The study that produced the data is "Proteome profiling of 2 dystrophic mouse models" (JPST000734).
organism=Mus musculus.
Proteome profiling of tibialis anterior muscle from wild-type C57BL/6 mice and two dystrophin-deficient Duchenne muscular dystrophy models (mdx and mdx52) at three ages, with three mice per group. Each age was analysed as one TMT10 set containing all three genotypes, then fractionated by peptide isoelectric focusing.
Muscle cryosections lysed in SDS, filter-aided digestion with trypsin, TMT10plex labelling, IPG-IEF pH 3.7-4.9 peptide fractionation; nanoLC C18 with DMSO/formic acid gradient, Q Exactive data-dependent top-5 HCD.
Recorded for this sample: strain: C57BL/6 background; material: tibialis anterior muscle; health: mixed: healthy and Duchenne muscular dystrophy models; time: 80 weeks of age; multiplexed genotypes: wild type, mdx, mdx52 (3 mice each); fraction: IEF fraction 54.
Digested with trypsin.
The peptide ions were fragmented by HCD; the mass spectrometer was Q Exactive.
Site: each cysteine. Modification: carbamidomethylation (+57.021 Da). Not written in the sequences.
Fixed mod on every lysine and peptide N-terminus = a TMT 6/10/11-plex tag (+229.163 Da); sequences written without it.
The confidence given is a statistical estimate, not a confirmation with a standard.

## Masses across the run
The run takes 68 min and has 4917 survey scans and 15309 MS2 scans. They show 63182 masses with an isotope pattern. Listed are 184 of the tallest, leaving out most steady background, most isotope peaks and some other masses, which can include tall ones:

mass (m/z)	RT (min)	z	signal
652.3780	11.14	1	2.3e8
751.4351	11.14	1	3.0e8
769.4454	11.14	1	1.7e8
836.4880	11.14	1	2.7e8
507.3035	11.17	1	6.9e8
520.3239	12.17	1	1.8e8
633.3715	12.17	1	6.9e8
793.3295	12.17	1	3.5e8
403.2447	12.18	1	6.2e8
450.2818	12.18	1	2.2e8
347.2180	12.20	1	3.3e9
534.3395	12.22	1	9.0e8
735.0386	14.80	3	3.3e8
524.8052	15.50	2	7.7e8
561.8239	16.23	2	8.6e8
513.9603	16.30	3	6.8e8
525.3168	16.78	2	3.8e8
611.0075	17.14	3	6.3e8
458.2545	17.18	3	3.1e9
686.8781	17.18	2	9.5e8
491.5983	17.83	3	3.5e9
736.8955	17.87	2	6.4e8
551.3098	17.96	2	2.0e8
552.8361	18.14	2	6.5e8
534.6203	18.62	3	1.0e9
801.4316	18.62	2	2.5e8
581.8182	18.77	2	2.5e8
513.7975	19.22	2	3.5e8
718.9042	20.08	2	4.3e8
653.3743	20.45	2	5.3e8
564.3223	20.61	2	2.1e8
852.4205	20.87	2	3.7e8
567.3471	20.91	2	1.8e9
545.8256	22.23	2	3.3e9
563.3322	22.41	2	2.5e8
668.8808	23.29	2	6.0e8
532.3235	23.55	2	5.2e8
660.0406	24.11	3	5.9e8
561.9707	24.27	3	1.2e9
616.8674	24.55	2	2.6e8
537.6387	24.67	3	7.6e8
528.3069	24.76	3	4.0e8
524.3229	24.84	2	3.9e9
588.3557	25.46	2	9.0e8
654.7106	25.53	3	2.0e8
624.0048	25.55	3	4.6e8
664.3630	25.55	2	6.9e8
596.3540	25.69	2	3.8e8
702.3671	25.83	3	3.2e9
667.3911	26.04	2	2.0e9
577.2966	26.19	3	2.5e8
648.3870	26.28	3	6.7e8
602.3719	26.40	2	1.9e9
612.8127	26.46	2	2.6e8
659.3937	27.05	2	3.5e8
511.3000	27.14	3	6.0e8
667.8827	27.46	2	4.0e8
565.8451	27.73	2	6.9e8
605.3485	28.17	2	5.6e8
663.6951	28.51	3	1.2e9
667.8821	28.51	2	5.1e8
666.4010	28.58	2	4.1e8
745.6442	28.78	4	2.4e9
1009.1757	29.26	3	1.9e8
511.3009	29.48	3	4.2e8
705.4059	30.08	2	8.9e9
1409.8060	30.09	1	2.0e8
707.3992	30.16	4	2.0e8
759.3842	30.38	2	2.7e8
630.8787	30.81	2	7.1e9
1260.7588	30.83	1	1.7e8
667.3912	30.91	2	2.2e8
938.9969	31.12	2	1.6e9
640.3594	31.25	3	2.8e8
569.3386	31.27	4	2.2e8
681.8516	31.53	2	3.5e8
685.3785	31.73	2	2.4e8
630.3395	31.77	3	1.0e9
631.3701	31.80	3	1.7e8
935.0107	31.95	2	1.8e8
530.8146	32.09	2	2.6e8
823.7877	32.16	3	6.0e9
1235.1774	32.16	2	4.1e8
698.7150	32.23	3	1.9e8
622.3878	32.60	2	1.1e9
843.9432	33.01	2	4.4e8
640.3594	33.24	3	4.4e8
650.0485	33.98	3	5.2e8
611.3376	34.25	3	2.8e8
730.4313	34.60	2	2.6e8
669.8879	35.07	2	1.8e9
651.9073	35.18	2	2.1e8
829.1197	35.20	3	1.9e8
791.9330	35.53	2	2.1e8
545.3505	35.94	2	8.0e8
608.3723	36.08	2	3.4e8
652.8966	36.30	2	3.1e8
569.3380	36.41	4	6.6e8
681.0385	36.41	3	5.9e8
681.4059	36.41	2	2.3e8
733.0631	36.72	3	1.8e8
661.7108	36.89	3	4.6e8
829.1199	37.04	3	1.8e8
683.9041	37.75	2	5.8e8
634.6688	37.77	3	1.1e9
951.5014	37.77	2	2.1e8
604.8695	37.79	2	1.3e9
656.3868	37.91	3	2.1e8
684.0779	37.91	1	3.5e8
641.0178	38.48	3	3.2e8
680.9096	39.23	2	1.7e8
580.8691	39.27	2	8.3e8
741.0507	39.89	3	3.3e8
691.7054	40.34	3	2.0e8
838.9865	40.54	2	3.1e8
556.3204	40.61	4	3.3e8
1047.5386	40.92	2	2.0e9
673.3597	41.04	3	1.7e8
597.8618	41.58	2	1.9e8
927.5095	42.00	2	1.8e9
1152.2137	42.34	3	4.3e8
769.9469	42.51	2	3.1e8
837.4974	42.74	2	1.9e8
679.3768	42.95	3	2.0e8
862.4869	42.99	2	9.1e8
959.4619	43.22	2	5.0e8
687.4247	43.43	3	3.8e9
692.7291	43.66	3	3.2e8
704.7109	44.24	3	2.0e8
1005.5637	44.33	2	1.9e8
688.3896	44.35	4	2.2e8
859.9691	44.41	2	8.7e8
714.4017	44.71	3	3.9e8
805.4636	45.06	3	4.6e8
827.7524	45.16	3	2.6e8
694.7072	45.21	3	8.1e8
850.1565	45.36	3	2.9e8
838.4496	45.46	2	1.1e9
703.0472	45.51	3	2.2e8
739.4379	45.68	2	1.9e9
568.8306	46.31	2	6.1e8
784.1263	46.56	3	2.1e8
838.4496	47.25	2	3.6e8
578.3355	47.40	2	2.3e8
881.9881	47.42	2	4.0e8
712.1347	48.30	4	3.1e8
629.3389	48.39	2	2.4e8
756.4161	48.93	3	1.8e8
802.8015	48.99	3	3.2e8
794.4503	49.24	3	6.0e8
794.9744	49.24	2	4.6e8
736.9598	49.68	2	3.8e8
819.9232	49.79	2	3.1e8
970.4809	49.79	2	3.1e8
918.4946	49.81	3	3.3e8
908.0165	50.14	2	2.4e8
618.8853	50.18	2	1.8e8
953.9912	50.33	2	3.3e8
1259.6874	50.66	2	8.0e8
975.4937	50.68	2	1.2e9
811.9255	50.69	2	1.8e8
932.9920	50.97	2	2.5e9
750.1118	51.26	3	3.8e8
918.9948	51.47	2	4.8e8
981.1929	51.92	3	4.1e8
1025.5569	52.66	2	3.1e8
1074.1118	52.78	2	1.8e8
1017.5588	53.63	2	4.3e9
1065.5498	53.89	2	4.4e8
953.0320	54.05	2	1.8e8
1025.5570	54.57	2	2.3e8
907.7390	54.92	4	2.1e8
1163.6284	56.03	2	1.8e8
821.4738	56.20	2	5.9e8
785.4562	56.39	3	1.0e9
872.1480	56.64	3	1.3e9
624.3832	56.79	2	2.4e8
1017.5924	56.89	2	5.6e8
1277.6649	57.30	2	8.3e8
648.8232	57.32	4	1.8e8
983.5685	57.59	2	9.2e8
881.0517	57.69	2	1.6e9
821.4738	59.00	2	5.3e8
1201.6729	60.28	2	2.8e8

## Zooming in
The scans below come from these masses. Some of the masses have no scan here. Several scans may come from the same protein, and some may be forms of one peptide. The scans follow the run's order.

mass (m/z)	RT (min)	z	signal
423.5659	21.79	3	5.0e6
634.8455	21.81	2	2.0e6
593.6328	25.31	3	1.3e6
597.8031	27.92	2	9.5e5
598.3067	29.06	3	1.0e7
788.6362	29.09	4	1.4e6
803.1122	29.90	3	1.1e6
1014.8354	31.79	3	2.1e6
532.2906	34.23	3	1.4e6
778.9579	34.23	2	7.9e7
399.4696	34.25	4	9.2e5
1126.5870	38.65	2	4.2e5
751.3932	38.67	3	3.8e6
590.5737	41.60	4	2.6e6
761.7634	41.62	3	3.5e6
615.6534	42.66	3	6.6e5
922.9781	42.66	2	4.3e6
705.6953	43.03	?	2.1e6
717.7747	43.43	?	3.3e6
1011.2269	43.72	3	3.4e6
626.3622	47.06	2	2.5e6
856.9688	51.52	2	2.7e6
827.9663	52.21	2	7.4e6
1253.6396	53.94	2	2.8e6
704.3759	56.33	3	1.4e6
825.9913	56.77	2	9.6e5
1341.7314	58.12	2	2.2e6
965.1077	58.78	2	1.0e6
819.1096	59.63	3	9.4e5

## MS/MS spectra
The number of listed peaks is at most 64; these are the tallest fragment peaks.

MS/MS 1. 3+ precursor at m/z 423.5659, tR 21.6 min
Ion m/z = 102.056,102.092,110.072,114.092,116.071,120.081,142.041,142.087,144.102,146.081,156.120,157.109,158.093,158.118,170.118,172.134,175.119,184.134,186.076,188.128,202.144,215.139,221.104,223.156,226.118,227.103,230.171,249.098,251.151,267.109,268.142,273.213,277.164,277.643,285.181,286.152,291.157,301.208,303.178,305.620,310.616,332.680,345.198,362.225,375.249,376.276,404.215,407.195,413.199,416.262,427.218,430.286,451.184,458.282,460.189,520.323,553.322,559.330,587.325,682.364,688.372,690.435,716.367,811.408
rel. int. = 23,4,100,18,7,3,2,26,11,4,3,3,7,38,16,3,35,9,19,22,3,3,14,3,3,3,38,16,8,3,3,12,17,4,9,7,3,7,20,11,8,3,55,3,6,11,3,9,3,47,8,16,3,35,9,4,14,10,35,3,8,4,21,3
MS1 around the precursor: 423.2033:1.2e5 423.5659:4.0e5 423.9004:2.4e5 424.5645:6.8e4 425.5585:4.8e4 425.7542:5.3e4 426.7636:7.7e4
Peak annotations: imm. E at 102.056 | imm. H at 110.072 | y1-H2O at 157.109 | y1-NH3 at 158.093 | y1 at 175.119 | HL-CO internal at 223.156 | cleaved tag at 230.171 | EH-H2O internal at 249.098 | HL internal at 251.151 | EH internal at 267.109 | y4 2+ at 277.164 | y2-NH3 at 286.152 | y2 at 303.178 | y5-H2O 2+ at 332.680 | b1 at 345.198 | y3 at 416.262 | b5 2+ at 427.218 | a2 at 430.286 | b2 at 458.282 | y4 at 553.322 | a3 at 559.330 | b3 at 587.325 | y5 at 682.364 | a4 at 688.372 | b4 at 716.367 | y6 at 811.408
Likeliest peptide: DIEEHLQR
Estimated confidence: 99%
From: E3 ubiquitin-protein ligase CHIP (Stub1, Q9WUD1)

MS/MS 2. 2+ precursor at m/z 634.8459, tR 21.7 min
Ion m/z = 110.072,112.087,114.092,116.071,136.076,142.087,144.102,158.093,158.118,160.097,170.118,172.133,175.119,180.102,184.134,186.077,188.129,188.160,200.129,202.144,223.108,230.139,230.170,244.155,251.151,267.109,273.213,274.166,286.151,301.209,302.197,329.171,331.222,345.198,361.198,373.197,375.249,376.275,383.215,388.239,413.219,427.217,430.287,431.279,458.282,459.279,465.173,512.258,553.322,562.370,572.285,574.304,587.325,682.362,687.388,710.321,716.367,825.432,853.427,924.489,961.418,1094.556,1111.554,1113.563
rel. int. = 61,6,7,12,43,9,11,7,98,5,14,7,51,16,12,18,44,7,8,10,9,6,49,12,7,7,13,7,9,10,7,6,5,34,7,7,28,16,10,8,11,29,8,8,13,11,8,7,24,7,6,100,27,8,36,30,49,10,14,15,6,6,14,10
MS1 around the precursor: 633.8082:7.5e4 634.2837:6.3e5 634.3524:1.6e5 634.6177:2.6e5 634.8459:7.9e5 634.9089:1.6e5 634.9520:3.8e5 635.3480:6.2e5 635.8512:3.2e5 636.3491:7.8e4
The same neutral mass as scan 1, in a different charge state and at about the same time. Shared peaks include scan 1's b1, b2, b3, b4, b5 2+, y1, y4 and y5.
Peak annotations: imm. H at 110.072 | imm. R-NH3 at 112.087 | y1-NH3 at 158.093 | y1 at 175.119 | cleaved tag at 230.170 | y2-NH3 at 286.151 | b1 at 345.198 | b5 2+ at 427.217 | a2 at 430.287 | b2 at 458.282 | y4 at 553.322 | b3 at 587.325 | y5 at 682.362 | b4 at 716.367 | a5 at 825.432 | b5 at 853.427 | y7 at 924.489
Likeliest peptide: DIEEHLQR
Estimated confidence: 99%
From: E3 ubiquitin-protein ligase CHIP (Stub1, Q9WUD1)

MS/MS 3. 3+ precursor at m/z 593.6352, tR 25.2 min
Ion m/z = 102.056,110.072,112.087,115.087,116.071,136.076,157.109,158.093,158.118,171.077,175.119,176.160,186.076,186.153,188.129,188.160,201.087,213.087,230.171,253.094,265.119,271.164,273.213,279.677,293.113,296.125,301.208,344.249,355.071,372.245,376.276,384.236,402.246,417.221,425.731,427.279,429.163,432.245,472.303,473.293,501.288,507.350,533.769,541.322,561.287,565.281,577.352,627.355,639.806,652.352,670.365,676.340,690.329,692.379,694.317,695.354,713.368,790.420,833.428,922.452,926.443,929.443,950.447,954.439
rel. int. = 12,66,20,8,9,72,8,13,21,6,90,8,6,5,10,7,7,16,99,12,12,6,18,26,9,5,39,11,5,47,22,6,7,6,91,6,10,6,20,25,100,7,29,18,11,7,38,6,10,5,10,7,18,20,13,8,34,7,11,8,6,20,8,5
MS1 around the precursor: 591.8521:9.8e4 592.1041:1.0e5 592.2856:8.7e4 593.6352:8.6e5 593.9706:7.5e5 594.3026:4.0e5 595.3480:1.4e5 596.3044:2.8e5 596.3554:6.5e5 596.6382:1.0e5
Peak annotations: imm. E at 102.056 | imm. R-NH3 at 112.087 | imm. Y at 136.076 | y1-H2O at 157.109 | y1-NH3 at 158.093 | y1 at 175.119 | AE internal at 201.087 | PD internal at 213.087 | cleaved tag at 230.171 | YE-CO internal at 265.119 | y4-NH3 2+ at 271.164 | a1 at 273.213 | y4 2+ at 279.677 | YE internal at 293.113 | b1 at 301.208 | a2 at 344.249 | b2 at 372.245 | NLR internal at 384.236 | y6-NH3 2+ at 417.221 | y6 2+ at 425.731 | y3-NH3 at 427.279 | PDTD internal at 429.163 | a3 at 473.293 | b3 at 501.288 | y8 2+ at 533.769 | y4-NH3 at 541.322 | y10 2+ at 639.806 | y5-NH3 at 670.365 | b5-H2O at 695.354 | b5 at 713.368 | y6-NH3 at 833.428 | b7 at 929.443
Likeliest peptide: AAEPDTDYENLRR
Estimated confidence: 99%
From: Ryanodine receptor 1 (Ryr1, E9PZQ0)

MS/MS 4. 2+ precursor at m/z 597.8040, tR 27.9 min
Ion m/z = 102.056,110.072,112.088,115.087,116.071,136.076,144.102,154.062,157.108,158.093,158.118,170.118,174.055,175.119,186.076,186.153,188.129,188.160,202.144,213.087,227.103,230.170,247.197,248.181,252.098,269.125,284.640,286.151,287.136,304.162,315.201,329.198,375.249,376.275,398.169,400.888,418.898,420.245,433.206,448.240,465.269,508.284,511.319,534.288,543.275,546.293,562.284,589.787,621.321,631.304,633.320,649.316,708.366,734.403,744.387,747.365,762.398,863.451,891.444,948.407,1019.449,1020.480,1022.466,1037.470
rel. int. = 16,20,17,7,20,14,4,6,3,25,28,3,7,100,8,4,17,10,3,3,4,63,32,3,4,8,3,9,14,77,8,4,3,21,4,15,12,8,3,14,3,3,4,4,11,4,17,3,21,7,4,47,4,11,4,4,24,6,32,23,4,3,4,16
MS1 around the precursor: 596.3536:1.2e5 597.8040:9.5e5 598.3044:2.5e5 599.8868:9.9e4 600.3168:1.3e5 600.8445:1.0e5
Peak annotations: imm. E at 102.056 | imm. R-NH3 at 112.088 | y1-H2O at 157.108 | y1-NH3 at 158.093 | y1 at 175.119 | cleaved tag at 230.170 | y2-H2O at 286.151 | y2-NH3 at 287.136 | y2 at 304.162 | a1 at 420.245 | y3 at 433.206 | b1 at 448.240 | a2 at 534.288 | y4 at 546.293 | b2 at 562.284 | a3 at 621.321 | b3-H2O at 631.304 | y5 at 633.320 | b3 at 649.316 | a4 at 734.403 | b4-H2O at 744.387 | y6 at 747.365 | b4 at 762.398 | a5 at 863.451 | b5 at 891.444 | b6 at 1020.480
Likeliest peptide: W(+31.99)NSIEER
Estimated confidence: 90%
From: E3 ubiquitin-protein ligase CHIP (Stub1, Q9WUD1)

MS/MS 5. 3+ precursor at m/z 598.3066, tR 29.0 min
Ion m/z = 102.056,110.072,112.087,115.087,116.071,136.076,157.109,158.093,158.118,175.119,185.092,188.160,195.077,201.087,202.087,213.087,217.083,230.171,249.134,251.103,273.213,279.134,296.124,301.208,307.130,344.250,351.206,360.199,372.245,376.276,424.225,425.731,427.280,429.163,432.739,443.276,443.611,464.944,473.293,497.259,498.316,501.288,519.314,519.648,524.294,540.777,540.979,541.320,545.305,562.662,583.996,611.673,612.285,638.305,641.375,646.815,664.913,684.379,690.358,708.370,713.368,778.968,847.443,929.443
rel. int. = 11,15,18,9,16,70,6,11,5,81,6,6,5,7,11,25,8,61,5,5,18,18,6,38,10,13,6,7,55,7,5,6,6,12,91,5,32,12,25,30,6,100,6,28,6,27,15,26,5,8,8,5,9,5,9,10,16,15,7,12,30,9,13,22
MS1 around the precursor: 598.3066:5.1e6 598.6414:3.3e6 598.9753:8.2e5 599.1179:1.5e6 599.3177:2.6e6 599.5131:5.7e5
Compared with scan 3, the neutral mass is about 14.01 Da heavier. Recurring here: scan 3's b1, b2, b3, b5, b7 and y1. Moved by the same mass, divided by the ion's charge: that scan's y6 2+ to 432.739, y8 2+ to 540.777, y10 2+ to 646.815.
Peak annotations: imm. E at 102.056 | imm. R-NH3 at 112.087 | imm. Y at 136.076 | y1-H2O at 157.109 | y1-NH3 at 158.093 | y1 at 175.119 | PD-CO internal at 185.092 | AE internal at 201.087 | PD internal at 213.087 | DT internal at 217.083 | cleaved tag at 230.171 | a1 at 273.213 | YE(+14.02)-CO internal at 279.134 | b1 at 301.208 | YE(+14.02) internal at 307.130 | a2 at 344.250 | y5 2+ at 351.206 | b2 at 372.245 | y6-NH3 2+ at 424.225 | y3-NH3 at 427.280 | PDTD internal at 429.163 | y6 2+ at 432.739 | a3 at 473.293 | b3 at 501.288 | y8 2+ at 540.777 | y4-NH3 at 541.320 | y10-NH3 2+ at 638.305 | y10 2+ at 646.815 | y5-NH3 at 684.379 | b5 at 713.368 | y6-NH3 at 847.443 | b7 at 929.443
Likeliest peptide: AAEPDTDYE(+14.02)NLRR
Estimated confidence: 90%
From: Ryanodine receptor 1 (Ryr1, E9PZQ0)

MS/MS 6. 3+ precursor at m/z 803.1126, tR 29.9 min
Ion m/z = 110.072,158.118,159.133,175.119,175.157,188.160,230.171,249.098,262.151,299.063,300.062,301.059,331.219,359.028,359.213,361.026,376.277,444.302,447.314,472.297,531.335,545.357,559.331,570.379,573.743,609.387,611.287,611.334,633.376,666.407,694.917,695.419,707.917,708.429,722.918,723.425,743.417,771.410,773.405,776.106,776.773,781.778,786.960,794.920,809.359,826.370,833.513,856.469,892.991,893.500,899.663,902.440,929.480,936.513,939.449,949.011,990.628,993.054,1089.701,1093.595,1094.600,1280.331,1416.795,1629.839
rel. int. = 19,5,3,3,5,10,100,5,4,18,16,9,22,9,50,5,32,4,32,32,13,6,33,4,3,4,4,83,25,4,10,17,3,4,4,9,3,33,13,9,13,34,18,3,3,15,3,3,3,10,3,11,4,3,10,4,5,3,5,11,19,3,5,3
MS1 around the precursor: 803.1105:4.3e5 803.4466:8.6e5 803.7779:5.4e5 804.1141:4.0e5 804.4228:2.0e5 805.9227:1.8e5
Peak annotations: cleaved tag at 230.171 | a1 at 331.219 | b1 at 359.213 | y1 at 376.277 | a2 at 444.302 | y2 at 447.314 | b2 at 472.297 | a3 at 531.335 | y6 2+ at 545.357 | b3 at 559.331 | y7 2+ at 609.387 | y4 at 633.376 | y8 2+ at 666.407 | a5 at 743.417 | b5 at 771.410 | parent-CH4SO 3+ at 781.778 | b7 at 929.480 | y5 at 990.628 | y6 at 1089.701
Likeliest peptide: ELSPDGTM(+15.99)NQVKGEAK
Estimated confidence: 99%
From: Apolipoprotein D (Apod, P51910)

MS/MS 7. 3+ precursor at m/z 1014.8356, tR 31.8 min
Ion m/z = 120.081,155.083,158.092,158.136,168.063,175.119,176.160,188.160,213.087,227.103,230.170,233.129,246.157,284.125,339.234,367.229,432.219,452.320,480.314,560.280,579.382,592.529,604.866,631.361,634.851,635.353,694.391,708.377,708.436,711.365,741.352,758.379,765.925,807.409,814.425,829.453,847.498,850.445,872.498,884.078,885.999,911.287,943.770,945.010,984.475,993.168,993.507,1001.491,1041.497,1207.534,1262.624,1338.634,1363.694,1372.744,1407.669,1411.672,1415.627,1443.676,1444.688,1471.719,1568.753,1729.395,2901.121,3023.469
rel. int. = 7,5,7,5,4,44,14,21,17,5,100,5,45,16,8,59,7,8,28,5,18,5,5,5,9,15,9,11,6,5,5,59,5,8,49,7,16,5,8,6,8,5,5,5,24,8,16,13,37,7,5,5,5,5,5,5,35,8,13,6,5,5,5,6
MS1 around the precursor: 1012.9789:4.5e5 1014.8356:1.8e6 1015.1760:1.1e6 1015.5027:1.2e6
Peak annotations: imm. F at 120.081 | GP internal at 155.083 | y1-NH3 at 158.092 | y1 at 175.119 | PD internal at 213.087 | PE internal at 227.103 | cleaved tag at 230.170 | y2 at 246.157 | PDA internal at 284.125 | a1 at 339.234 | b1 at 367.229 | y4 at 432.219 | a2 at 452.320 | b2 at 480.314 | y5 at 560.280 | b3 at 579.382 | b9 2+ at 634.851 | y7-NH3 at 741.352 | y7 at 758.379 | b12 2+ at 814.425 | b5-NH3 at 847.498 | y9 at 984.475 | b16 2+ at 1001.491 | y10 at 1041.497 | y25 2+ at 1338.634
Likeliest peptide: HIVERPYSGFPDASSEGPEPTQGEAR
Estimated confidence: 99%
From: Caveolae-associated protein 1 (Cavin1, O54724)

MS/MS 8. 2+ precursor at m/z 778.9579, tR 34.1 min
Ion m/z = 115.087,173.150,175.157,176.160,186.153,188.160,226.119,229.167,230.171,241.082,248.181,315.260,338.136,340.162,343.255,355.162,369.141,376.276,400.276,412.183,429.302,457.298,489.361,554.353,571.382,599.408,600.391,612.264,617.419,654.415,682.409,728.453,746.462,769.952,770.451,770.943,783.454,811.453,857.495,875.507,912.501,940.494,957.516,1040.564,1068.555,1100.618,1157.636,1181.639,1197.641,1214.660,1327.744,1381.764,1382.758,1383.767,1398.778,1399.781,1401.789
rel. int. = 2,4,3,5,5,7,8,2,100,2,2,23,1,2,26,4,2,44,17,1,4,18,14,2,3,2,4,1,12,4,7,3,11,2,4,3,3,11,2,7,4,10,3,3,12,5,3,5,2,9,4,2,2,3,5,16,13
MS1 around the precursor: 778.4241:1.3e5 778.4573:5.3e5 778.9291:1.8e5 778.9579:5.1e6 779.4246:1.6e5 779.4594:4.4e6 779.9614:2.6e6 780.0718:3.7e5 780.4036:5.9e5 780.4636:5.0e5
Peak annotations: PQ internal at 226.119 | cleaved tag at 230.171 | a1 at 315.260 | GGPQ internal at 340.162 | b1 at 343.255 | PQE internal at 355.162 | y1 at 376.276 | b2 at 400.276 | GPQE internal at 412.183 | a3 at 429.302 | b3 at 457.298 | y2 at 489.361 | b4 at 554.353 | y3-H2O at 599.408 | y3-NH3 at 600.391 | PQEEQ internal at 612.264 | y3 at 617.419 | a5 at 654.415 | b5 at 682.409 | y4-H2O at 728.453 | y4 at 746.462 | parent-H2O 2+ at 769.952 | parent-NH3 2+ at 770.451 | a6 at 783.454 | b6 at 811.453 | y5-H2O at 857.495 | y5 at 875.507 | a7 at 912.501 | b7 at 940.494 | a8 at 1040.564 | b8 at 1068.555 | y7 at 1100.618 | y8 at 1157.636 | b9 at 1181.639 | y9-NH3 at 1197.641 | y9 at 1214.660
Likeliest peptide: LGGPQEEQIK
Estimated confidence: 99%
From: Transaldolase (Taldo1, Q93092)

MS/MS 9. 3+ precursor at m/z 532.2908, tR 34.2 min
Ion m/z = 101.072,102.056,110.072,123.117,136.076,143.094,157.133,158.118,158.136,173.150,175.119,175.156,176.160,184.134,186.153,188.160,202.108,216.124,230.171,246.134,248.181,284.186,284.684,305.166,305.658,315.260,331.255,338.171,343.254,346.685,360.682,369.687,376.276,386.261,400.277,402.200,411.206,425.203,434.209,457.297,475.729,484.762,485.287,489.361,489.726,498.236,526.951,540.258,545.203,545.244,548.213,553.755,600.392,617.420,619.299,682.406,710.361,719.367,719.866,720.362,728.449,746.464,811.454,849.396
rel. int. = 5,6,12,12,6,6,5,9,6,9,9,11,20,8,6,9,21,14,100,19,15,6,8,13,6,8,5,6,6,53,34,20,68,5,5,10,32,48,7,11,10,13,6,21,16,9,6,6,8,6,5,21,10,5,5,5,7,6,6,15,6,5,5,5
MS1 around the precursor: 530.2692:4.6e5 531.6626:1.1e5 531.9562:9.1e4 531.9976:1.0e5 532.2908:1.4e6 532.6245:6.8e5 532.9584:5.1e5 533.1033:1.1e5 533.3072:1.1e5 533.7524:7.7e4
Compared with scan 8, this peptide measures about 37.95 Da heavier. The peaks in common include scan 8's b1, b2, b3, b5, y1, y2, y3 and y4. Moved by the same mass: that scan's b6 to 849.396.
Peak annotations: imm. Q at 101.072 | imm. E at 102.056 | cleaved tag at 230.171 | a1 at 315.260 | b1 at 343.254 | y1 at 376.276 | b2 at 400.277 | b3 at 457.297 | y2 at 489.361 | y3-NH3 at 600.392 | y3 at 617.420 | b5 at 682.406 | y4-H2O at 728.449 | y4 at 746.464 | b6 at 849.396
Likeliest peptide: LGGPQEEQIK and a calcium ion in place of two protons (+37.947 Da), position not fixed by the fragments
Estimated confidence: 90%
From: Transaldolase (Taldo1, Q93092)

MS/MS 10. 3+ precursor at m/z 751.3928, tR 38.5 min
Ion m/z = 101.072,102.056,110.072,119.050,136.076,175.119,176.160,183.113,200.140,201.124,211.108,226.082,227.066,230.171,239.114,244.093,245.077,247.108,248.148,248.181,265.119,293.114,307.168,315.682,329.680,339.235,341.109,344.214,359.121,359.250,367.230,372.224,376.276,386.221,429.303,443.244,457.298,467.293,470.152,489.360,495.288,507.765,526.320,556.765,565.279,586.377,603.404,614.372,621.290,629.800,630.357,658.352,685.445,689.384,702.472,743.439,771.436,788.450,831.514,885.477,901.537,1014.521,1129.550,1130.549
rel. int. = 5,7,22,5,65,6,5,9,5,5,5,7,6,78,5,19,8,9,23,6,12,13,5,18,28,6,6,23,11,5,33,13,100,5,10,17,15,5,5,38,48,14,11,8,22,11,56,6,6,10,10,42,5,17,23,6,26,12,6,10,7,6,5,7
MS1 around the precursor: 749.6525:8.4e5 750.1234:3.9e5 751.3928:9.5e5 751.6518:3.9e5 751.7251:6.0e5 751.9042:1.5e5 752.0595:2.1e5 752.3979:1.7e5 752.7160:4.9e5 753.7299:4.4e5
Peak annotations: imm. Q at 101.072 | imm. E at 102.056 | imm. H at 110.072 | imm. Y at 136.076 | NE-H2O internal at 226.082 | ED-H2O internal at 227.066 | cleaved tag at 230.171 | NE internal at 244.093 | ED internal at 245.077 | b2 2+ at 248.148 | EY-CO internal at 265.119 | EY internal at 293.114 | b3 2+ at 329.680 | a1 at 339.235 | NED-H2O internal at 341.109 | NED internal at 359.121 | y1-NH3 at 359.250 | b1 at 367.230 | y1 at 376.276 | b4 2+ at 386.221 | b5 2+ at 443.244 | a2 at 467.293 | y2 at 489.360 | b2 at 495.288 | b6 2+ at 507.765 | b7-NH3 2+ at 556.765 | b7 2+ at 565.279 | y3-NH3 at 586.377 | y3 at 603.404 | b8-NH3 2+ at 621.290 | b8 2+ at 629.800 | a3 at 630.357 | b3 at 658.352 | y4-NH3 at 685.445 | y4 at 702.472 | a4 at 743.439 | b4 at 771.436 | y5 at 831.514 | b5 at 885.477 | b6 at 1014.521 | b7 at 1129.550
Likeliest peptide: HQYINEDEYEVNLK
Estimated confidence: 99%
From: Ubiquitin carboxyl-terminal hydrolase 7 (Usp7, Q6A4J8)

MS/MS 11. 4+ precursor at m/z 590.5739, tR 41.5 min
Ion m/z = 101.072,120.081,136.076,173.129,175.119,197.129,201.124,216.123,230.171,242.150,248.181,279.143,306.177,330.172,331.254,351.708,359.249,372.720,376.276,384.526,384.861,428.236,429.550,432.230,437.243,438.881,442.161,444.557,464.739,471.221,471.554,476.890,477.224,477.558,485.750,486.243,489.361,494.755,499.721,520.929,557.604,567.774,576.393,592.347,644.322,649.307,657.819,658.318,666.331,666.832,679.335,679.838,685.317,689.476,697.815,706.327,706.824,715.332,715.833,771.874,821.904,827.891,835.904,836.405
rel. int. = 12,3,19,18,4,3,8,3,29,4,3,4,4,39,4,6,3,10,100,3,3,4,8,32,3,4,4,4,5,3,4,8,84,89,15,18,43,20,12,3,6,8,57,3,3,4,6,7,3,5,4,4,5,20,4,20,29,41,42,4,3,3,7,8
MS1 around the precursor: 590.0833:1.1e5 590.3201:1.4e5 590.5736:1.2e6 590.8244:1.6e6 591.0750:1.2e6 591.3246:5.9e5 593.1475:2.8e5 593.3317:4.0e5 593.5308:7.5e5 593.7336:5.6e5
Peak annotations: imm. Q at 101.072 | imm. Y at 136.076 | LS-CO internal at 173.129 | LS internal at 201.124 | cleaved tag at 230.171 | IQ internal at 242.150 | b6 3+ at 330.172 | y1-NH3 at 359.249 | b4 2+ at 372.720 | y1 at 376.276 | b7 3+ at 384.526 | b7 3+ iso1 at 384.861 | b5-H2O 2+ at 428.236 | b2 at 432.230 | b5 2+ at 437.243 | b8 3+ at 438.881 | DYY internal at 442.161 | b9 3+ at 477.224 | b9 3+ iso1 at 477.558 | b6-H2O 2+ at 485.750 | b6-NH3 2+ at 486.243 | y2 at 489.361 | b6 2+ at 494.755 | b11 3+ at 557.604 | b7-NH3 2+ at 567.774 | y3 at 576.393 | b8-NH3 2+ at 649.307 | b8 2+ at 657.819 | b8 2+ iso1 at 658.318 | y4 at 689.476 | b9-H2O 2+ at 706.327 | b9-NH3 2+ at 706.824 | b9 2+ at 715.332 | b9 2+ iso1 at 715.833 | b10 2+ at 771.874 | b11 2+ at 835.904 | b11 2+ iso1 at 836.405
Likeliest peptide: SDRREDYYDIQLSIK
Estimated confidence: 99%
From: Ubiquitin carboxyl-terminal hydrolase 7 (Usp7, Q6A4J8)

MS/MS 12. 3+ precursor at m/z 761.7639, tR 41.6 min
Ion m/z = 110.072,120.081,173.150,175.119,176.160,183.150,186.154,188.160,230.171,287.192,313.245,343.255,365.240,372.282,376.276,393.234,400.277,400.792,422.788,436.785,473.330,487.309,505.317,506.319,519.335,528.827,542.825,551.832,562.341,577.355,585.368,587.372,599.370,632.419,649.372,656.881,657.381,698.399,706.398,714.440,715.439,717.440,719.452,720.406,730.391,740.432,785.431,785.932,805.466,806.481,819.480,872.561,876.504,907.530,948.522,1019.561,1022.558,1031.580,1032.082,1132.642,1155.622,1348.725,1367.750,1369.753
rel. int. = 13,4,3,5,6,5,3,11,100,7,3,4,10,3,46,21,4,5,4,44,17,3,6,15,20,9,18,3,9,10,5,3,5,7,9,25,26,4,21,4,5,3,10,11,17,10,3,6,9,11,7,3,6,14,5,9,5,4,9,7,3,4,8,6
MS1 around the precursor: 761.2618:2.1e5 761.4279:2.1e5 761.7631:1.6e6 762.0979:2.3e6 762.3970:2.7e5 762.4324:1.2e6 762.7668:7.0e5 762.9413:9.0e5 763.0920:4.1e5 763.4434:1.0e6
Peak annotations: cleaved tag at 230.171 | b1 at 287.192 | a2 at 372.282 | y1 at 376.276 | b2 at 400.277 | b4 2+ at 436.785 | y2 at 519.335 | y3 at 632.419 | y4 at 719.452 | b9-H2O 2+ at 730.391 | parent-CH4SO 3+ at 740.432 | y5 at 806.481 | b4 at 872.561 | y6 at 907.530 | y7 at 1022.558
Likeliest peptide: GLKDM(+15.99)ELDTSSIE(+14.02)K
Estimated confidence: 85%
From: Ryanodine receptor 1 (Ryr1, E9PZQ0)

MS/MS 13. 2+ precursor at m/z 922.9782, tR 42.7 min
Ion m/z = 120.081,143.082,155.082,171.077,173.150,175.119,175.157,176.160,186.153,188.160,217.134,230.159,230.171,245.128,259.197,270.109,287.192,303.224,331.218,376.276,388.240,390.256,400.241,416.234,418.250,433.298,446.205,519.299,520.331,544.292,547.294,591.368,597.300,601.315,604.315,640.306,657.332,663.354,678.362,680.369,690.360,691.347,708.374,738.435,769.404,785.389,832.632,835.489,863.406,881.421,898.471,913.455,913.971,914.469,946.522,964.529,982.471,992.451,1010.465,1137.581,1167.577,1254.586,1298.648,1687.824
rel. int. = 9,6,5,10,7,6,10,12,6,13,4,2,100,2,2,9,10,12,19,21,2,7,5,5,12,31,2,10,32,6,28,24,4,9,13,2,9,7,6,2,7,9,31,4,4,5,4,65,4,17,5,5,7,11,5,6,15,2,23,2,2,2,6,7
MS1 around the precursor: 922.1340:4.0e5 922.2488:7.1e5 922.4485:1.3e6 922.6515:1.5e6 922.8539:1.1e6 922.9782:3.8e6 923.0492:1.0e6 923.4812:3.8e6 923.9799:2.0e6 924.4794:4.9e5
Peak annotations: imm. F at 120.081 | PF-CO internal at 217.134 | cleaved tag at 230.171 | PF internal at 245.128 | a1 at 303.224 | b1 at 331.218 | y1 at 376.276 | a2 at 390.256 | b2-H2O at 400.241 | b2 at 418.250 | y2 at 433.298 | a3 at 519.299 | y3 at 520.331 | b3 at 547.294 | y4 at 591.368 | b4 at 604.315 | a5 at 663.354 | b5 at 691.347 | y5 at 738.435 | y6 at 835.489 | b6-H2O at 863.406 | b6 at 881.421 | parent-H2O 2+ at 913.971 | parent-NH3 2+ at 914.469 | y7-H2O at 946.522 | y7 at 964.529 | a7 at 982.471 | b7-H2O at 992.451 | b7 at 1010.465 | y8-NH3 at 1137.581 | b9 at 1254.586
Likeliest peptide: TSEGSW(+3.99)EPFASGK
Estimated confidence: 90%
From: Transthyretin (Ttr, P07309)

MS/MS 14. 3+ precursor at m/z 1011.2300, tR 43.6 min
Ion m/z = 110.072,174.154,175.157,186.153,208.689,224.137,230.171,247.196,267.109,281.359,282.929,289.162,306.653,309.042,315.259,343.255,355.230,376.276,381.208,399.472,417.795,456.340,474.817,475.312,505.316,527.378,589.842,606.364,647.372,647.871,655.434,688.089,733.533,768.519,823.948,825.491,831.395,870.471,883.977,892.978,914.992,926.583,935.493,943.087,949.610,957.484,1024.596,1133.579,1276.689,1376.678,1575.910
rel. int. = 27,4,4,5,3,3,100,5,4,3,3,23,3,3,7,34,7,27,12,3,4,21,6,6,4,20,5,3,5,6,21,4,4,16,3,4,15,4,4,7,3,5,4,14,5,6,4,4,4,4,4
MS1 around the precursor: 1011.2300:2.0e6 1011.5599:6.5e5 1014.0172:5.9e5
Peak annotations: imm. H at 110.072 | cleaved tag at 230.171 | EH internal at 267.109 | a1 at 315.259 | b1 at 343.255 | y1 at 376.276 | y3 2+ at 417.795 | b2 at 456.340 | y4 2+ at 475.312 | b3 at 527.378 | y6 2+ at 589.842 | b10 2+ at 647.372 | b10 2+ iso1 at 647.871 | b4 at 655.434 | y2 at 733.533 | b5 at 768.519 | b7 at 926.583 | y4 at 949.610
Likeliest peptide: ILAQITGTEHLTESENDN(+0.98)TKK as its M+1 isotope
Estimated confidence: 85%
From: PDZ and LIM domain protein 5 (Pdlim5, Q8CI51)

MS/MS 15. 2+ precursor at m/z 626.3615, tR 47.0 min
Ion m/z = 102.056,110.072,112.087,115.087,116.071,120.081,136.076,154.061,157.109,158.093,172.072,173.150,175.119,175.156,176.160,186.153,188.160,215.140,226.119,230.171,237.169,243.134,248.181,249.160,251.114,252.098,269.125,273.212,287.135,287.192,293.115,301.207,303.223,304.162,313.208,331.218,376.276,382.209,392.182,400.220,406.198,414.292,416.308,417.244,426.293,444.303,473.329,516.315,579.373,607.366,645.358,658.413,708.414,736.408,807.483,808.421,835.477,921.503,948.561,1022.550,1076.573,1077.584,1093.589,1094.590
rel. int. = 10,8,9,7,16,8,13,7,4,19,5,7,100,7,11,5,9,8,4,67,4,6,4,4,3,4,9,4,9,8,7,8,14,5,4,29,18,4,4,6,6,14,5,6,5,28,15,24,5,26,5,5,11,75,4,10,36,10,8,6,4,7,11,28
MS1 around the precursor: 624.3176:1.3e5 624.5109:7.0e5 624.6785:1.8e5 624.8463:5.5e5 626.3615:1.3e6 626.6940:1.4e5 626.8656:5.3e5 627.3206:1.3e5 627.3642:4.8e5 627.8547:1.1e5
Peak annotations: imm. E at 102.056 | imm. R-NH3 at 112.087 | imm. Y at 136.076 | y1-H2O at 157.109 | y1-NH3 at 158.093 | y1 at 175.119 | LE-CO internal at 215.140 | cleaved tag at 230.171 | LE internal at 243.134 | y2-NH3 at 287.135 | YE internal at 293.115 | a1 at 303.223 | y2 at 304.162 | b1 at 331.218 | YEV internal at 392.182 | y3-NH3 at 400.220 | LYE internal at 406.198 | a2 at 416.308 | y3 at 417.244 | b2-H2O at 426.293 | b2 at 444.303 | y4 at 516.315 | a3 at 579.373 | b3 at 607.366 | y5 at 645.358 | a4 at 708.414 | b4 at 736.408 | a5 at 807.483 | y6 at 808.421 | b5 at 835.477 | y7 at 921.503 | b6 at 948.561
Likeliest peptide: TLYEVLER
Estimated confidence: 99%
From: Nesprin-1 (Syne1, Q6ZWR6)

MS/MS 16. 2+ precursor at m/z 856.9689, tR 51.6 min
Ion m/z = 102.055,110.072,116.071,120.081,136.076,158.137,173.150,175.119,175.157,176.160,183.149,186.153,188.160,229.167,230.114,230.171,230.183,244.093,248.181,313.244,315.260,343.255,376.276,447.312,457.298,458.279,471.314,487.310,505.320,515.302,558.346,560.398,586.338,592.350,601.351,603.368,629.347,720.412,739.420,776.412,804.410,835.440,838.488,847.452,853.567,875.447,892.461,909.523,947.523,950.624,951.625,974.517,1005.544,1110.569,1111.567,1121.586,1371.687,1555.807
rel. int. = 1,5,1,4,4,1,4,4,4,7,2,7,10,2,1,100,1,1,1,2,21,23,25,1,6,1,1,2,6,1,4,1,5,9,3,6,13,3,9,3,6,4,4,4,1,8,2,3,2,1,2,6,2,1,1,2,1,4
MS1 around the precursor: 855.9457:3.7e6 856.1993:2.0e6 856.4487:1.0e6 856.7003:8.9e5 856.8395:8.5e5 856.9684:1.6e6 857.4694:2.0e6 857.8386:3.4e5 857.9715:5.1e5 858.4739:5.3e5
Peak annotations: imm. E at 102.055 | imm. F at 120.081 | cleaved tag at 230.171 | a1 at 315.260 | b1 at 343.255 | y1 at 376.276 | b2 at 457.298 | y2-H2O at 487.310 | y2 at 505.320 | a3 at 558.346 | b3 at 586.338 | y3 at 592.350 | y4 at 739.420 | a4 at 776.412 | b4 at 804.410 | y5 at 838.488 | a5 at 847.452 | b5 at 875.447 | y6 at 909.523 | b6 at 974.517 | y7-NH3 at 1110.569 | y7-NH3 iso1 at 1111.567 | b7 at 1121.586
Likeliest peptide: LNEW(+31.99)AVFSEK
Estimated confidence: 90%
From: Nesprin-1 (Syne1, Q6ZWR6)

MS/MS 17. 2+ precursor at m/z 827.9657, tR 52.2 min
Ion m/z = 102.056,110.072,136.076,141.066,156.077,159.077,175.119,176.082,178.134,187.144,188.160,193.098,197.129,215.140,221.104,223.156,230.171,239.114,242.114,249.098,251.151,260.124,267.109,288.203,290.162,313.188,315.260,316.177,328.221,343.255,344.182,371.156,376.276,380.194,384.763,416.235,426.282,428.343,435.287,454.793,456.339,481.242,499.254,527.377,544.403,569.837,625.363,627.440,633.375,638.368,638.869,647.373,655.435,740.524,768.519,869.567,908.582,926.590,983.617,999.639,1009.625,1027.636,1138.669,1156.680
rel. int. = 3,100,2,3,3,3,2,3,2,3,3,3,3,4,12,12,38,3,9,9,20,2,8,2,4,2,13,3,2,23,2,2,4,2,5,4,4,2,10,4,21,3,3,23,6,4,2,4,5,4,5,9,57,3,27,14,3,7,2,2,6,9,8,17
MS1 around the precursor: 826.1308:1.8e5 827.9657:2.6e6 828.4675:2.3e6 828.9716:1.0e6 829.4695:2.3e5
Peak annotations: imm. E at 102.056 | imm. H at 110.072 | TG-H2O internal at 141.066 | TG internal at 159.077 | IT-CO internal at 187.144 | IT-H2O internal at 197.129 | IT internal at 215.140 | HL-CO internal at 223.156 | cleaved tag at 230.171 | EH-CO internal at 239.114 | TGT-H2O internal at 242.114 | EH-H2O internal at 249.098 | HL internal at 251.151 | TGT internal at 260.124 | EH internal at 267.109 | LAQ internal at 313.188 | a1 at 315.260 | b1 at 343.255 | y3-H2O at 344.182 | EHL internal at 380.194 | a2 at 428.343 | b2 at 456.339 | y4-H2O at 481.242 | y4 at 499.254 | b3 at 527.377 | a4 at 627.440 | b10-H2O 2+ at 638.368 | b10-H2O 2+ iso1 at 638.869 | b10 2+ at 647.373 | b4 at 655.435 | a5 at 740.524 | b5 at 768.519 | b6 at 869.567 | b7-H2O at 908.582 | b7 at 926.590 | a8 at 999.639 | b8-H2O at 1009.625 | b8 at 1027.636 | b9-H2O at 1138.669 | b9 at 1156.680
Likeliest peptide: ILAQITGTEHLTE
Estimated confidence: 99%
From: PDZ and LIM domain protein 5 (Pdlim5, Q8CI51)

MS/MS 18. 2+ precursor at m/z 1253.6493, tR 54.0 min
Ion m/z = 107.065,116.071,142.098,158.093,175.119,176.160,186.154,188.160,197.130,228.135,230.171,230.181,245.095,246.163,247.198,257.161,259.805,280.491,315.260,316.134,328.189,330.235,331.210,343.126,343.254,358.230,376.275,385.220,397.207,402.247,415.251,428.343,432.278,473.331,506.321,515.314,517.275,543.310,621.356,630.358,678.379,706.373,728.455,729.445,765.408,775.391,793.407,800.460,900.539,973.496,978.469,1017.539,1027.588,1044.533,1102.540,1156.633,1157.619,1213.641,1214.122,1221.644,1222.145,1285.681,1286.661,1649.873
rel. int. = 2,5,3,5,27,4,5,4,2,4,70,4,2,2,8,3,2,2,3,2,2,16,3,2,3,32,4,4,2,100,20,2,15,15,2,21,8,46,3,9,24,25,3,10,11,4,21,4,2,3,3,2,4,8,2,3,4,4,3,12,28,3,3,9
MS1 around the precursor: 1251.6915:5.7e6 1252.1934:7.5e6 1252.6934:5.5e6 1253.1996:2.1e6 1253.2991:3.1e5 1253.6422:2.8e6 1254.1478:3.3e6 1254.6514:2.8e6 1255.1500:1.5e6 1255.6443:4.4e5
Peak annotations: y1-NH3 at 158.093 | y1 at 175.119 | QV internal at 228.135 | cleaved tag at 230.171 | PM(+15.99) internal at 245.095 | y2-NH3 at 257.161 | PM(+15.99)A internal at 316.134 | VID internal at 328.189 | a1 at 330.235 | y3 at 331.210 | b1 at 358.230 | y4-NH3 at 385.220 | y4 at 402.247 | b2 at 415.251 | a3 at 515.314 | y5 at 517.275 | b3 at 543.310 | y6 at 630.358 | a4 at 678.379 | b4 at 706.373 | a5 at 765.408 | b5-H2O at 775.391 | b5 at 793.407 | y8 at 800.460 | y18-H2O 2+ at 973.496 | y10 at 1027.588 | b8-CH4SO at 1044.533 | y11 at 1156.633 | b9-CH4SO at 1157.619 | parent-CH4SO 2+ at 1221.644 | parent-CH4SO 2+ iso1 at 1222.145 | y12 at 1285.681 | b10-CH4SO at 1286.661
Likeliest peptide: QGQYSPM(+15.99)AIEEQVAVIDAGVR
Estimated confidence: 70%
Other candidates: QGQYSP(+15.99)MAIEEQVAVIDAGVR, 5%

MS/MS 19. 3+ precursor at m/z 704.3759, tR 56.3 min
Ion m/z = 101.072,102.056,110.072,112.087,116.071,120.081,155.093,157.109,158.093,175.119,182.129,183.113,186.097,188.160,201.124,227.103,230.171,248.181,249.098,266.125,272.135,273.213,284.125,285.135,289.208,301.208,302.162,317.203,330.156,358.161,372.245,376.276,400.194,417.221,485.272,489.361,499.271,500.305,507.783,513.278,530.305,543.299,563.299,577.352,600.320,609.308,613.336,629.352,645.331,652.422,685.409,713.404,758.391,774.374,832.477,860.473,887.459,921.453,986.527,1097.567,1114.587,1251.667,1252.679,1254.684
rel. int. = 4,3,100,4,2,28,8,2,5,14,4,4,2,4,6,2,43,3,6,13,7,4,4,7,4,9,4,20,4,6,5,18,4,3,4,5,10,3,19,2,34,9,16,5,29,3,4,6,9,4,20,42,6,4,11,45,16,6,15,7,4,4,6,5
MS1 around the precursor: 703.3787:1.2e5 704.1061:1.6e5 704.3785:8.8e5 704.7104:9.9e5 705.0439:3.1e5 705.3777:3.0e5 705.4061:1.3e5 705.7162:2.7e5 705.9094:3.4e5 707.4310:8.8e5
Peak annotations: imm. Q at 101.072 | imm. E at 102.056 | imm. H at 110.072 | imm. R-NH3 at 112.087 | imm. F at 120.081 | y1-H2O at 157.109 | y1-NH3 at 158.093 | y1 at 175.119 | PE internal at 227.103 | cleaved tag at 230.171 | HQ internal at 266.125 | y2-NH3 at 272.135 | PEG internal at 284.125 | FH internal at 285.135 | a1 at 289.208 | b1 at 317.203 | LED internal at 358.161 | y3-NH3 at 400.194 | y3 at 417.221 | b7 2+ at 499.271 | y4-NH3 at 513.278 | y4 at 530.305 | b3 at 543.299 | b8 2+ at 563.299 | b4 at 600.320 | y5 at 645.331 | a5 at 685.409 | b5 at 713.404 | y6 at 774.374 | a6 at 832.477 | b6 at 860.473 | y7 at 887.459 | y8 at 986.527 | y9-NH3 at 1097.567 | y9 at 1114.587
Likeliest peptide: SPEGLFHQVLEDIQNR
Estimated confidence: 99%
From: Nicotinamide riboside kinase 2 (Nmrk2, Q9D7C9)

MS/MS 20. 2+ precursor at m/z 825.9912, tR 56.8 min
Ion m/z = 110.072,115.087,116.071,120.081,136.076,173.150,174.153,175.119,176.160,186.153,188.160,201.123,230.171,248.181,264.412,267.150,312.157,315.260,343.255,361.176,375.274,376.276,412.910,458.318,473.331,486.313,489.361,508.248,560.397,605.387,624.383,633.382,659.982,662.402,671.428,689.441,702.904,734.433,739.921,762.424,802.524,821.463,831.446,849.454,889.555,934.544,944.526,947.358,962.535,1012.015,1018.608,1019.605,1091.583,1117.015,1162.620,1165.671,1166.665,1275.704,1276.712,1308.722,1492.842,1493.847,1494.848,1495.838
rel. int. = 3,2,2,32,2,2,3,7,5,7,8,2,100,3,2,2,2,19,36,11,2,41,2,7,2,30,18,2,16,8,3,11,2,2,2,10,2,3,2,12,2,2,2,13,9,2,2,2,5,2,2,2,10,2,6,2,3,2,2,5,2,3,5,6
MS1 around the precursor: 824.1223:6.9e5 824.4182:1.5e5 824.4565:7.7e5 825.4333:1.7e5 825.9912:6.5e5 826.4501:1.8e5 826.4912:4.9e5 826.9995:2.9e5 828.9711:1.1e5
Peak annotations: imm. F at 120.081 | SL internal at 201.123 | cleaved tag at 230.171 | a1 at 315.260 | b1 at 343.255 | y1 at 376.276 | a2 at 458.318 | b2 at 486.313 | y2 at 489.361 | y3 at 560.397 | a3 at 605.387 | b3 at 633.382 | y4-H2O at 671.428 | y4 at 689.441 | a4 at 734.433 | b4 at 762.424 | y5 at 802.524 | a5 at 821.463 | b5-H2O at 831.446 | b5 at 849.454 | y6 at 889.555 | a6 at 934.544 | b6-H2O at 944.526 | b6 at 962.535 | y7 at 1018.608 | y7 iso1 at 1019.605 | b7 at 1091.583 | b8 at 1162.620 | y8 at 1165.671 | y8 iso1 at 1166.665 | b9 at 1275.704 | b9 iso1 at 1276.712 | y9 at 1308.722
Likeliest peptide: LE(+14.02)FESLEALK
Estimated confidence: 90%
From: Anoctamin-10 (Ano10, Q8BH79)

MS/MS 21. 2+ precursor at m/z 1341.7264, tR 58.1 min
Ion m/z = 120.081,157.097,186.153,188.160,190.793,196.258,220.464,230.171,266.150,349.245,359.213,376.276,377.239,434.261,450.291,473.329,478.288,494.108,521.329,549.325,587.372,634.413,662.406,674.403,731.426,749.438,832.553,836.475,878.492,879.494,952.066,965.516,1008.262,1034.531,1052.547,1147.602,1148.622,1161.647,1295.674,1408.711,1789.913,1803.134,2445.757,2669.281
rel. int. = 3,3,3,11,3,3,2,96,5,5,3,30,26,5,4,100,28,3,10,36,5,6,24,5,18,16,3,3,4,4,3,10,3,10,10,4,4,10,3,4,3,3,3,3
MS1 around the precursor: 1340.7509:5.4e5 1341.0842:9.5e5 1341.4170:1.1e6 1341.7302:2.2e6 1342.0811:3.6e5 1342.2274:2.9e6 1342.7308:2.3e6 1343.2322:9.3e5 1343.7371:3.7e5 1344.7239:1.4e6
Peak annotations: imm. F at 120.081 | cleaved tag at 230.171 | a1 at 349.245 | y1 at 376.276 | b1 at 377.239 | a2 at 450.291 | y2 at 473.329 | b2 at 478.288 | a3 at 521.329 | b3 at 549.325 | y3 at 587.372 | a4 at 634.413 | b4 at 662.406 | y4 at 674.403 | y5 at 731.426 | b5 at 749.438 | b6 at 836.475 | y6 at 878.492 | y6 iso1 at 879.494 | b7 at 965.516 | b8-H2O at 1034.531 | b8 at 1052.547 | y9 at 1161.647 | b11 at 1408.711
Likeliest peptide: FTALSSESIENLPSVFGSNPK
Estimated confidence: 99%
From: Golgi-specific brefeldin A-resistance guanine nucleotide exchange factor 1 (Gbf1, Q6DFZ1)

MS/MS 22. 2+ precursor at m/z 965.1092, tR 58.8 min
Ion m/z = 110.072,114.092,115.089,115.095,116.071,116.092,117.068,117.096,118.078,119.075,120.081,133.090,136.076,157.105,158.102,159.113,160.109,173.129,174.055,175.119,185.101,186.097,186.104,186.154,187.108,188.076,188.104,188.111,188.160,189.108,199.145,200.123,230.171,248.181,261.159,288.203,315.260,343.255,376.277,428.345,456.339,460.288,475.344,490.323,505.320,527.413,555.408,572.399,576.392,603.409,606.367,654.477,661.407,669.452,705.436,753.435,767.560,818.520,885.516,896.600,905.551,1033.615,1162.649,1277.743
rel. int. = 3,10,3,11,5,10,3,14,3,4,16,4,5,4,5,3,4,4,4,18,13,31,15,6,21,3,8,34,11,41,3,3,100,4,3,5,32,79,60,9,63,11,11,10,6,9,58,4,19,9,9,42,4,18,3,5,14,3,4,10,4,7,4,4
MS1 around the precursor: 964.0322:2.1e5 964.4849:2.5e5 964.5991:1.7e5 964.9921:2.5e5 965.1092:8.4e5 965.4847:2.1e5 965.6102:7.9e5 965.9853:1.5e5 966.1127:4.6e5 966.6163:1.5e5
Peak annotations: VV internal at 199.145 | cleaved tag at 230.171 | a1 at 315.260 | b1 at 343.255 | y1 at 376.277 | a2 at 428.345 | b2 at 456.339 | y2 at 475.344 | a3 at 527.413 | b3 at 555.408 | y3 at 576.392 | b4 at 654.477 | y4 at 705.436 | b5 at 767.560 | y5 at 818.520 | b6 at 896.600 | y6 at 905.551 | y8 at 1033.615 | y9 at 1162.649
Likeliest peptide: LIVVLEGASLETVK
Estimated confidence: 99%
From: Ribosomal RNA small subunit methyltransferase NEP1 (Emg1, O35130)

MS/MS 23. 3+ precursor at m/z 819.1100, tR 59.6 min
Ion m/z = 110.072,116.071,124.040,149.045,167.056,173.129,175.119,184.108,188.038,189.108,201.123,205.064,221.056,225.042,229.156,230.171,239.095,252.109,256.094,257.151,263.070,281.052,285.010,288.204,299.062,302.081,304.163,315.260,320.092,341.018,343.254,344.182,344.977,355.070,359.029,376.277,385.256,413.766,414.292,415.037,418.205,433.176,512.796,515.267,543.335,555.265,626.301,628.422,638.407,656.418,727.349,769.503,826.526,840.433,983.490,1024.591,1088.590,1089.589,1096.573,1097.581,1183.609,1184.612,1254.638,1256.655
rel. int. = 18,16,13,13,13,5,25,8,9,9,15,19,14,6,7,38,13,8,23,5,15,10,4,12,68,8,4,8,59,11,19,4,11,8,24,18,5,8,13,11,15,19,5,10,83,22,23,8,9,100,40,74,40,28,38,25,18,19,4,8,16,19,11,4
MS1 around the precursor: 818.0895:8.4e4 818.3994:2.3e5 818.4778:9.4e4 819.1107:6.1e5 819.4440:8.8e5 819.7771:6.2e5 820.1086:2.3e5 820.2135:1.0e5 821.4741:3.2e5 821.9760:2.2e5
Peak annotations: imm. H at 110.072 | SL-CO internal at 173.129 | y1 at 175.119 | SL internal at 201.123 | GM(+15.99) internal at 205.064 | LE(+14.02)-CO internal at 229.156 | cleaved tag at 230.171 | HN internal at 252.109 | LE(+14.02) internal at 257.151 | M(+15.99)D internal at 263.070 | y2 at 304.163 | a1 at 315.260 | GM(+15.99)D internal at 320.092 | b1 at 343.254 | SLE(+14.02) internal at 344.182 | b2 at 414.292 | y3 at 418.205 | LGM(+15.99)D internal at 433.176 | b3 at 543.335 | y4 at 555.265 | y5 at 626.301 | a4 at 628.422 | b4-H2O at 638.407 | b4 at 656.418 | y6 at 727.349 | b5 at 769.503 | b6 at 826.526 | y7 at 840.433 | y8 at 983.490 | b8-CH4SO at 1024.591 | b8 at 1088.590 | b8 iso1 at 1089.589 | y9 at 1096.573 | y10 at 1183.609 | y10 iso1 at 1184.612 | y11 at 1254.638
Likeliest peptide: IAELLGM(+15.99)DLASLE(+14.02)ITAHNER
Estimated confidence: 90%
From: Ryanodine receptor 1 (Ryr1, E9PZQ0)

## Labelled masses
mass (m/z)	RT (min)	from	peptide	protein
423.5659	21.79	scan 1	DIEEHLQR	Stub1
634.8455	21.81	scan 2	DIEEHLQR	Stub1
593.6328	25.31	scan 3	AAEPDTDYENLRR	Ryr1
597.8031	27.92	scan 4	W(+31.99)NSIEER	Stub1
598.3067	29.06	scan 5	AAEPDTDYE(+14.02)NLRR	Ryr1
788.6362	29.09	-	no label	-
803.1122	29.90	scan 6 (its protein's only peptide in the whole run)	ELSPDGTM(+15.99)NQVKGEAK	Apod (rests on one peptide)
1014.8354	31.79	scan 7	HIVERPYSGFPDASSEGPEPTQGEAR	Cavin1
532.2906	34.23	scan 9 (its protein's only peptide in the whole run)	LGGPQEEQIK and a calcium ion in place of two protons (+37.947 Da), position not fixed by the fragments	Taldo1 (rests on one peptide)
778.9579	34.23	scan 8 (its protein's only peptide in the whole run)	LGGPQEEQIK	Taldo1 (rests on one peptide)
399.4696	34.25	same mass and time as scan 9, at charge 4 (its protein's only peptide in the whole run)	LGGPQEEQIK with a calcium ion in place of two protons (+37.947 Da) (unlocalised)	Taldo1 (rests on one peptide)
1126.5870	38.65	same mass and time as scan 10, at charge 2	HQYINEDEYEVNLK	Usp7
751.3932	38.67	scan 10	HQYINEDEYEVNLK	Usp7
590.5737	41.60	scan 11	SDRREDYYDIQLSIK	Usp7
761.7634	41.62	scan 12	GLKDM(+15.99)ELDTSSIE(+14.02)K	Ryr1
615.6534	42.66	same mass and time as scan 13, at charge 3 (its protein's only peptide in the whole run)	TSEGSW(+3.99)EPFASGK	Ttr (rests on one peptide)
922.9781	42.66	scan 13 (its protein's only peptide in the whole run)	TSEGSW(+3.99)EPFASGK	Ttr (rests on one peptide)
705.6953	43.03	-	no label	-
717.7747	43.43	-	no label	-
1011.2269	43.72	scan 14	ILAQITGTEHLTESENDN(+0.98)TKK as its M+1 isotope	Pdlim5
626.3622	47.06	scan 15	TLYEVLER	Syne1
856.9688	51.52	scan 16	LNEW(+31.99)AVFSEK	Syne1
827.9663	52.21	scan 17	ILAQITGTEHLTE	Pdlim5
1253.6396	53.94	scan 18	QGQYSPM(+15.99)AIEEQVAVIDAGVR (uncertain)	-
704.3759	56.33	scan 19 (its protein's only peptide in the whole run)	SPEGLFHQVLEDIQNR	Nmrk2 (rests on one peptide)
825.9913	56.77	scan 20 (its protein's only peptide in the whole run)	LE(+14.02)FESLEALK	Ano10 (rests on one peptide)
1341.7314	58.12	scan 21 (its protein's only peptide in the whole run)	FTALSSESIENLPSVFGSNPK	Gbf1 (rests on one peptide)
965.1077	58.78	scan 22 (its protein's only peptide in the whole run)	LIVVLEGASLETVK	Emg1 (rests on one peptide)
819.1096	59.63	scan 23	IAELLGM(+15.99)DLASLE(+14.02)ITAHNER	Ryr1

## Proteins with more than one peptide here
- Scans 1, 2 and 4: 2 peptides of E3 ubiquitin-protein ligase CHIP (Stub1, Q9WUD1). These scans cover residues 148-154 and 257-264 of its 304 residues.
- Scans 3, 5, 12 and 23: 3 peptides of Ryanodine receptor 1 (Ryr1, E9PZQ0). These scans cover residues 1326-1338, 2941-2954 and 4735-4754 of its 5035 residues.
- Scans 10 and 11: 2 peptides of Ubiquitin carboxyl-terminal hydrolase 7 (Usp7, Q6A4J8). These scans cover residues 342-356 and 1049-1062 of its 1103 residues.
- Scans 14 and 17: 2 peptides of PDZ and LIM domain protein 5 (Pdlim5, Q8CI51). These scans cover residues 285-305 of its 591 residues.
- Scans 15 and 16: 2 peptides of Nesprin-1 (Syne1, Q6ZWR6). These scans cover residues 5966-5973 and 7782-7791 of its 8799 residues.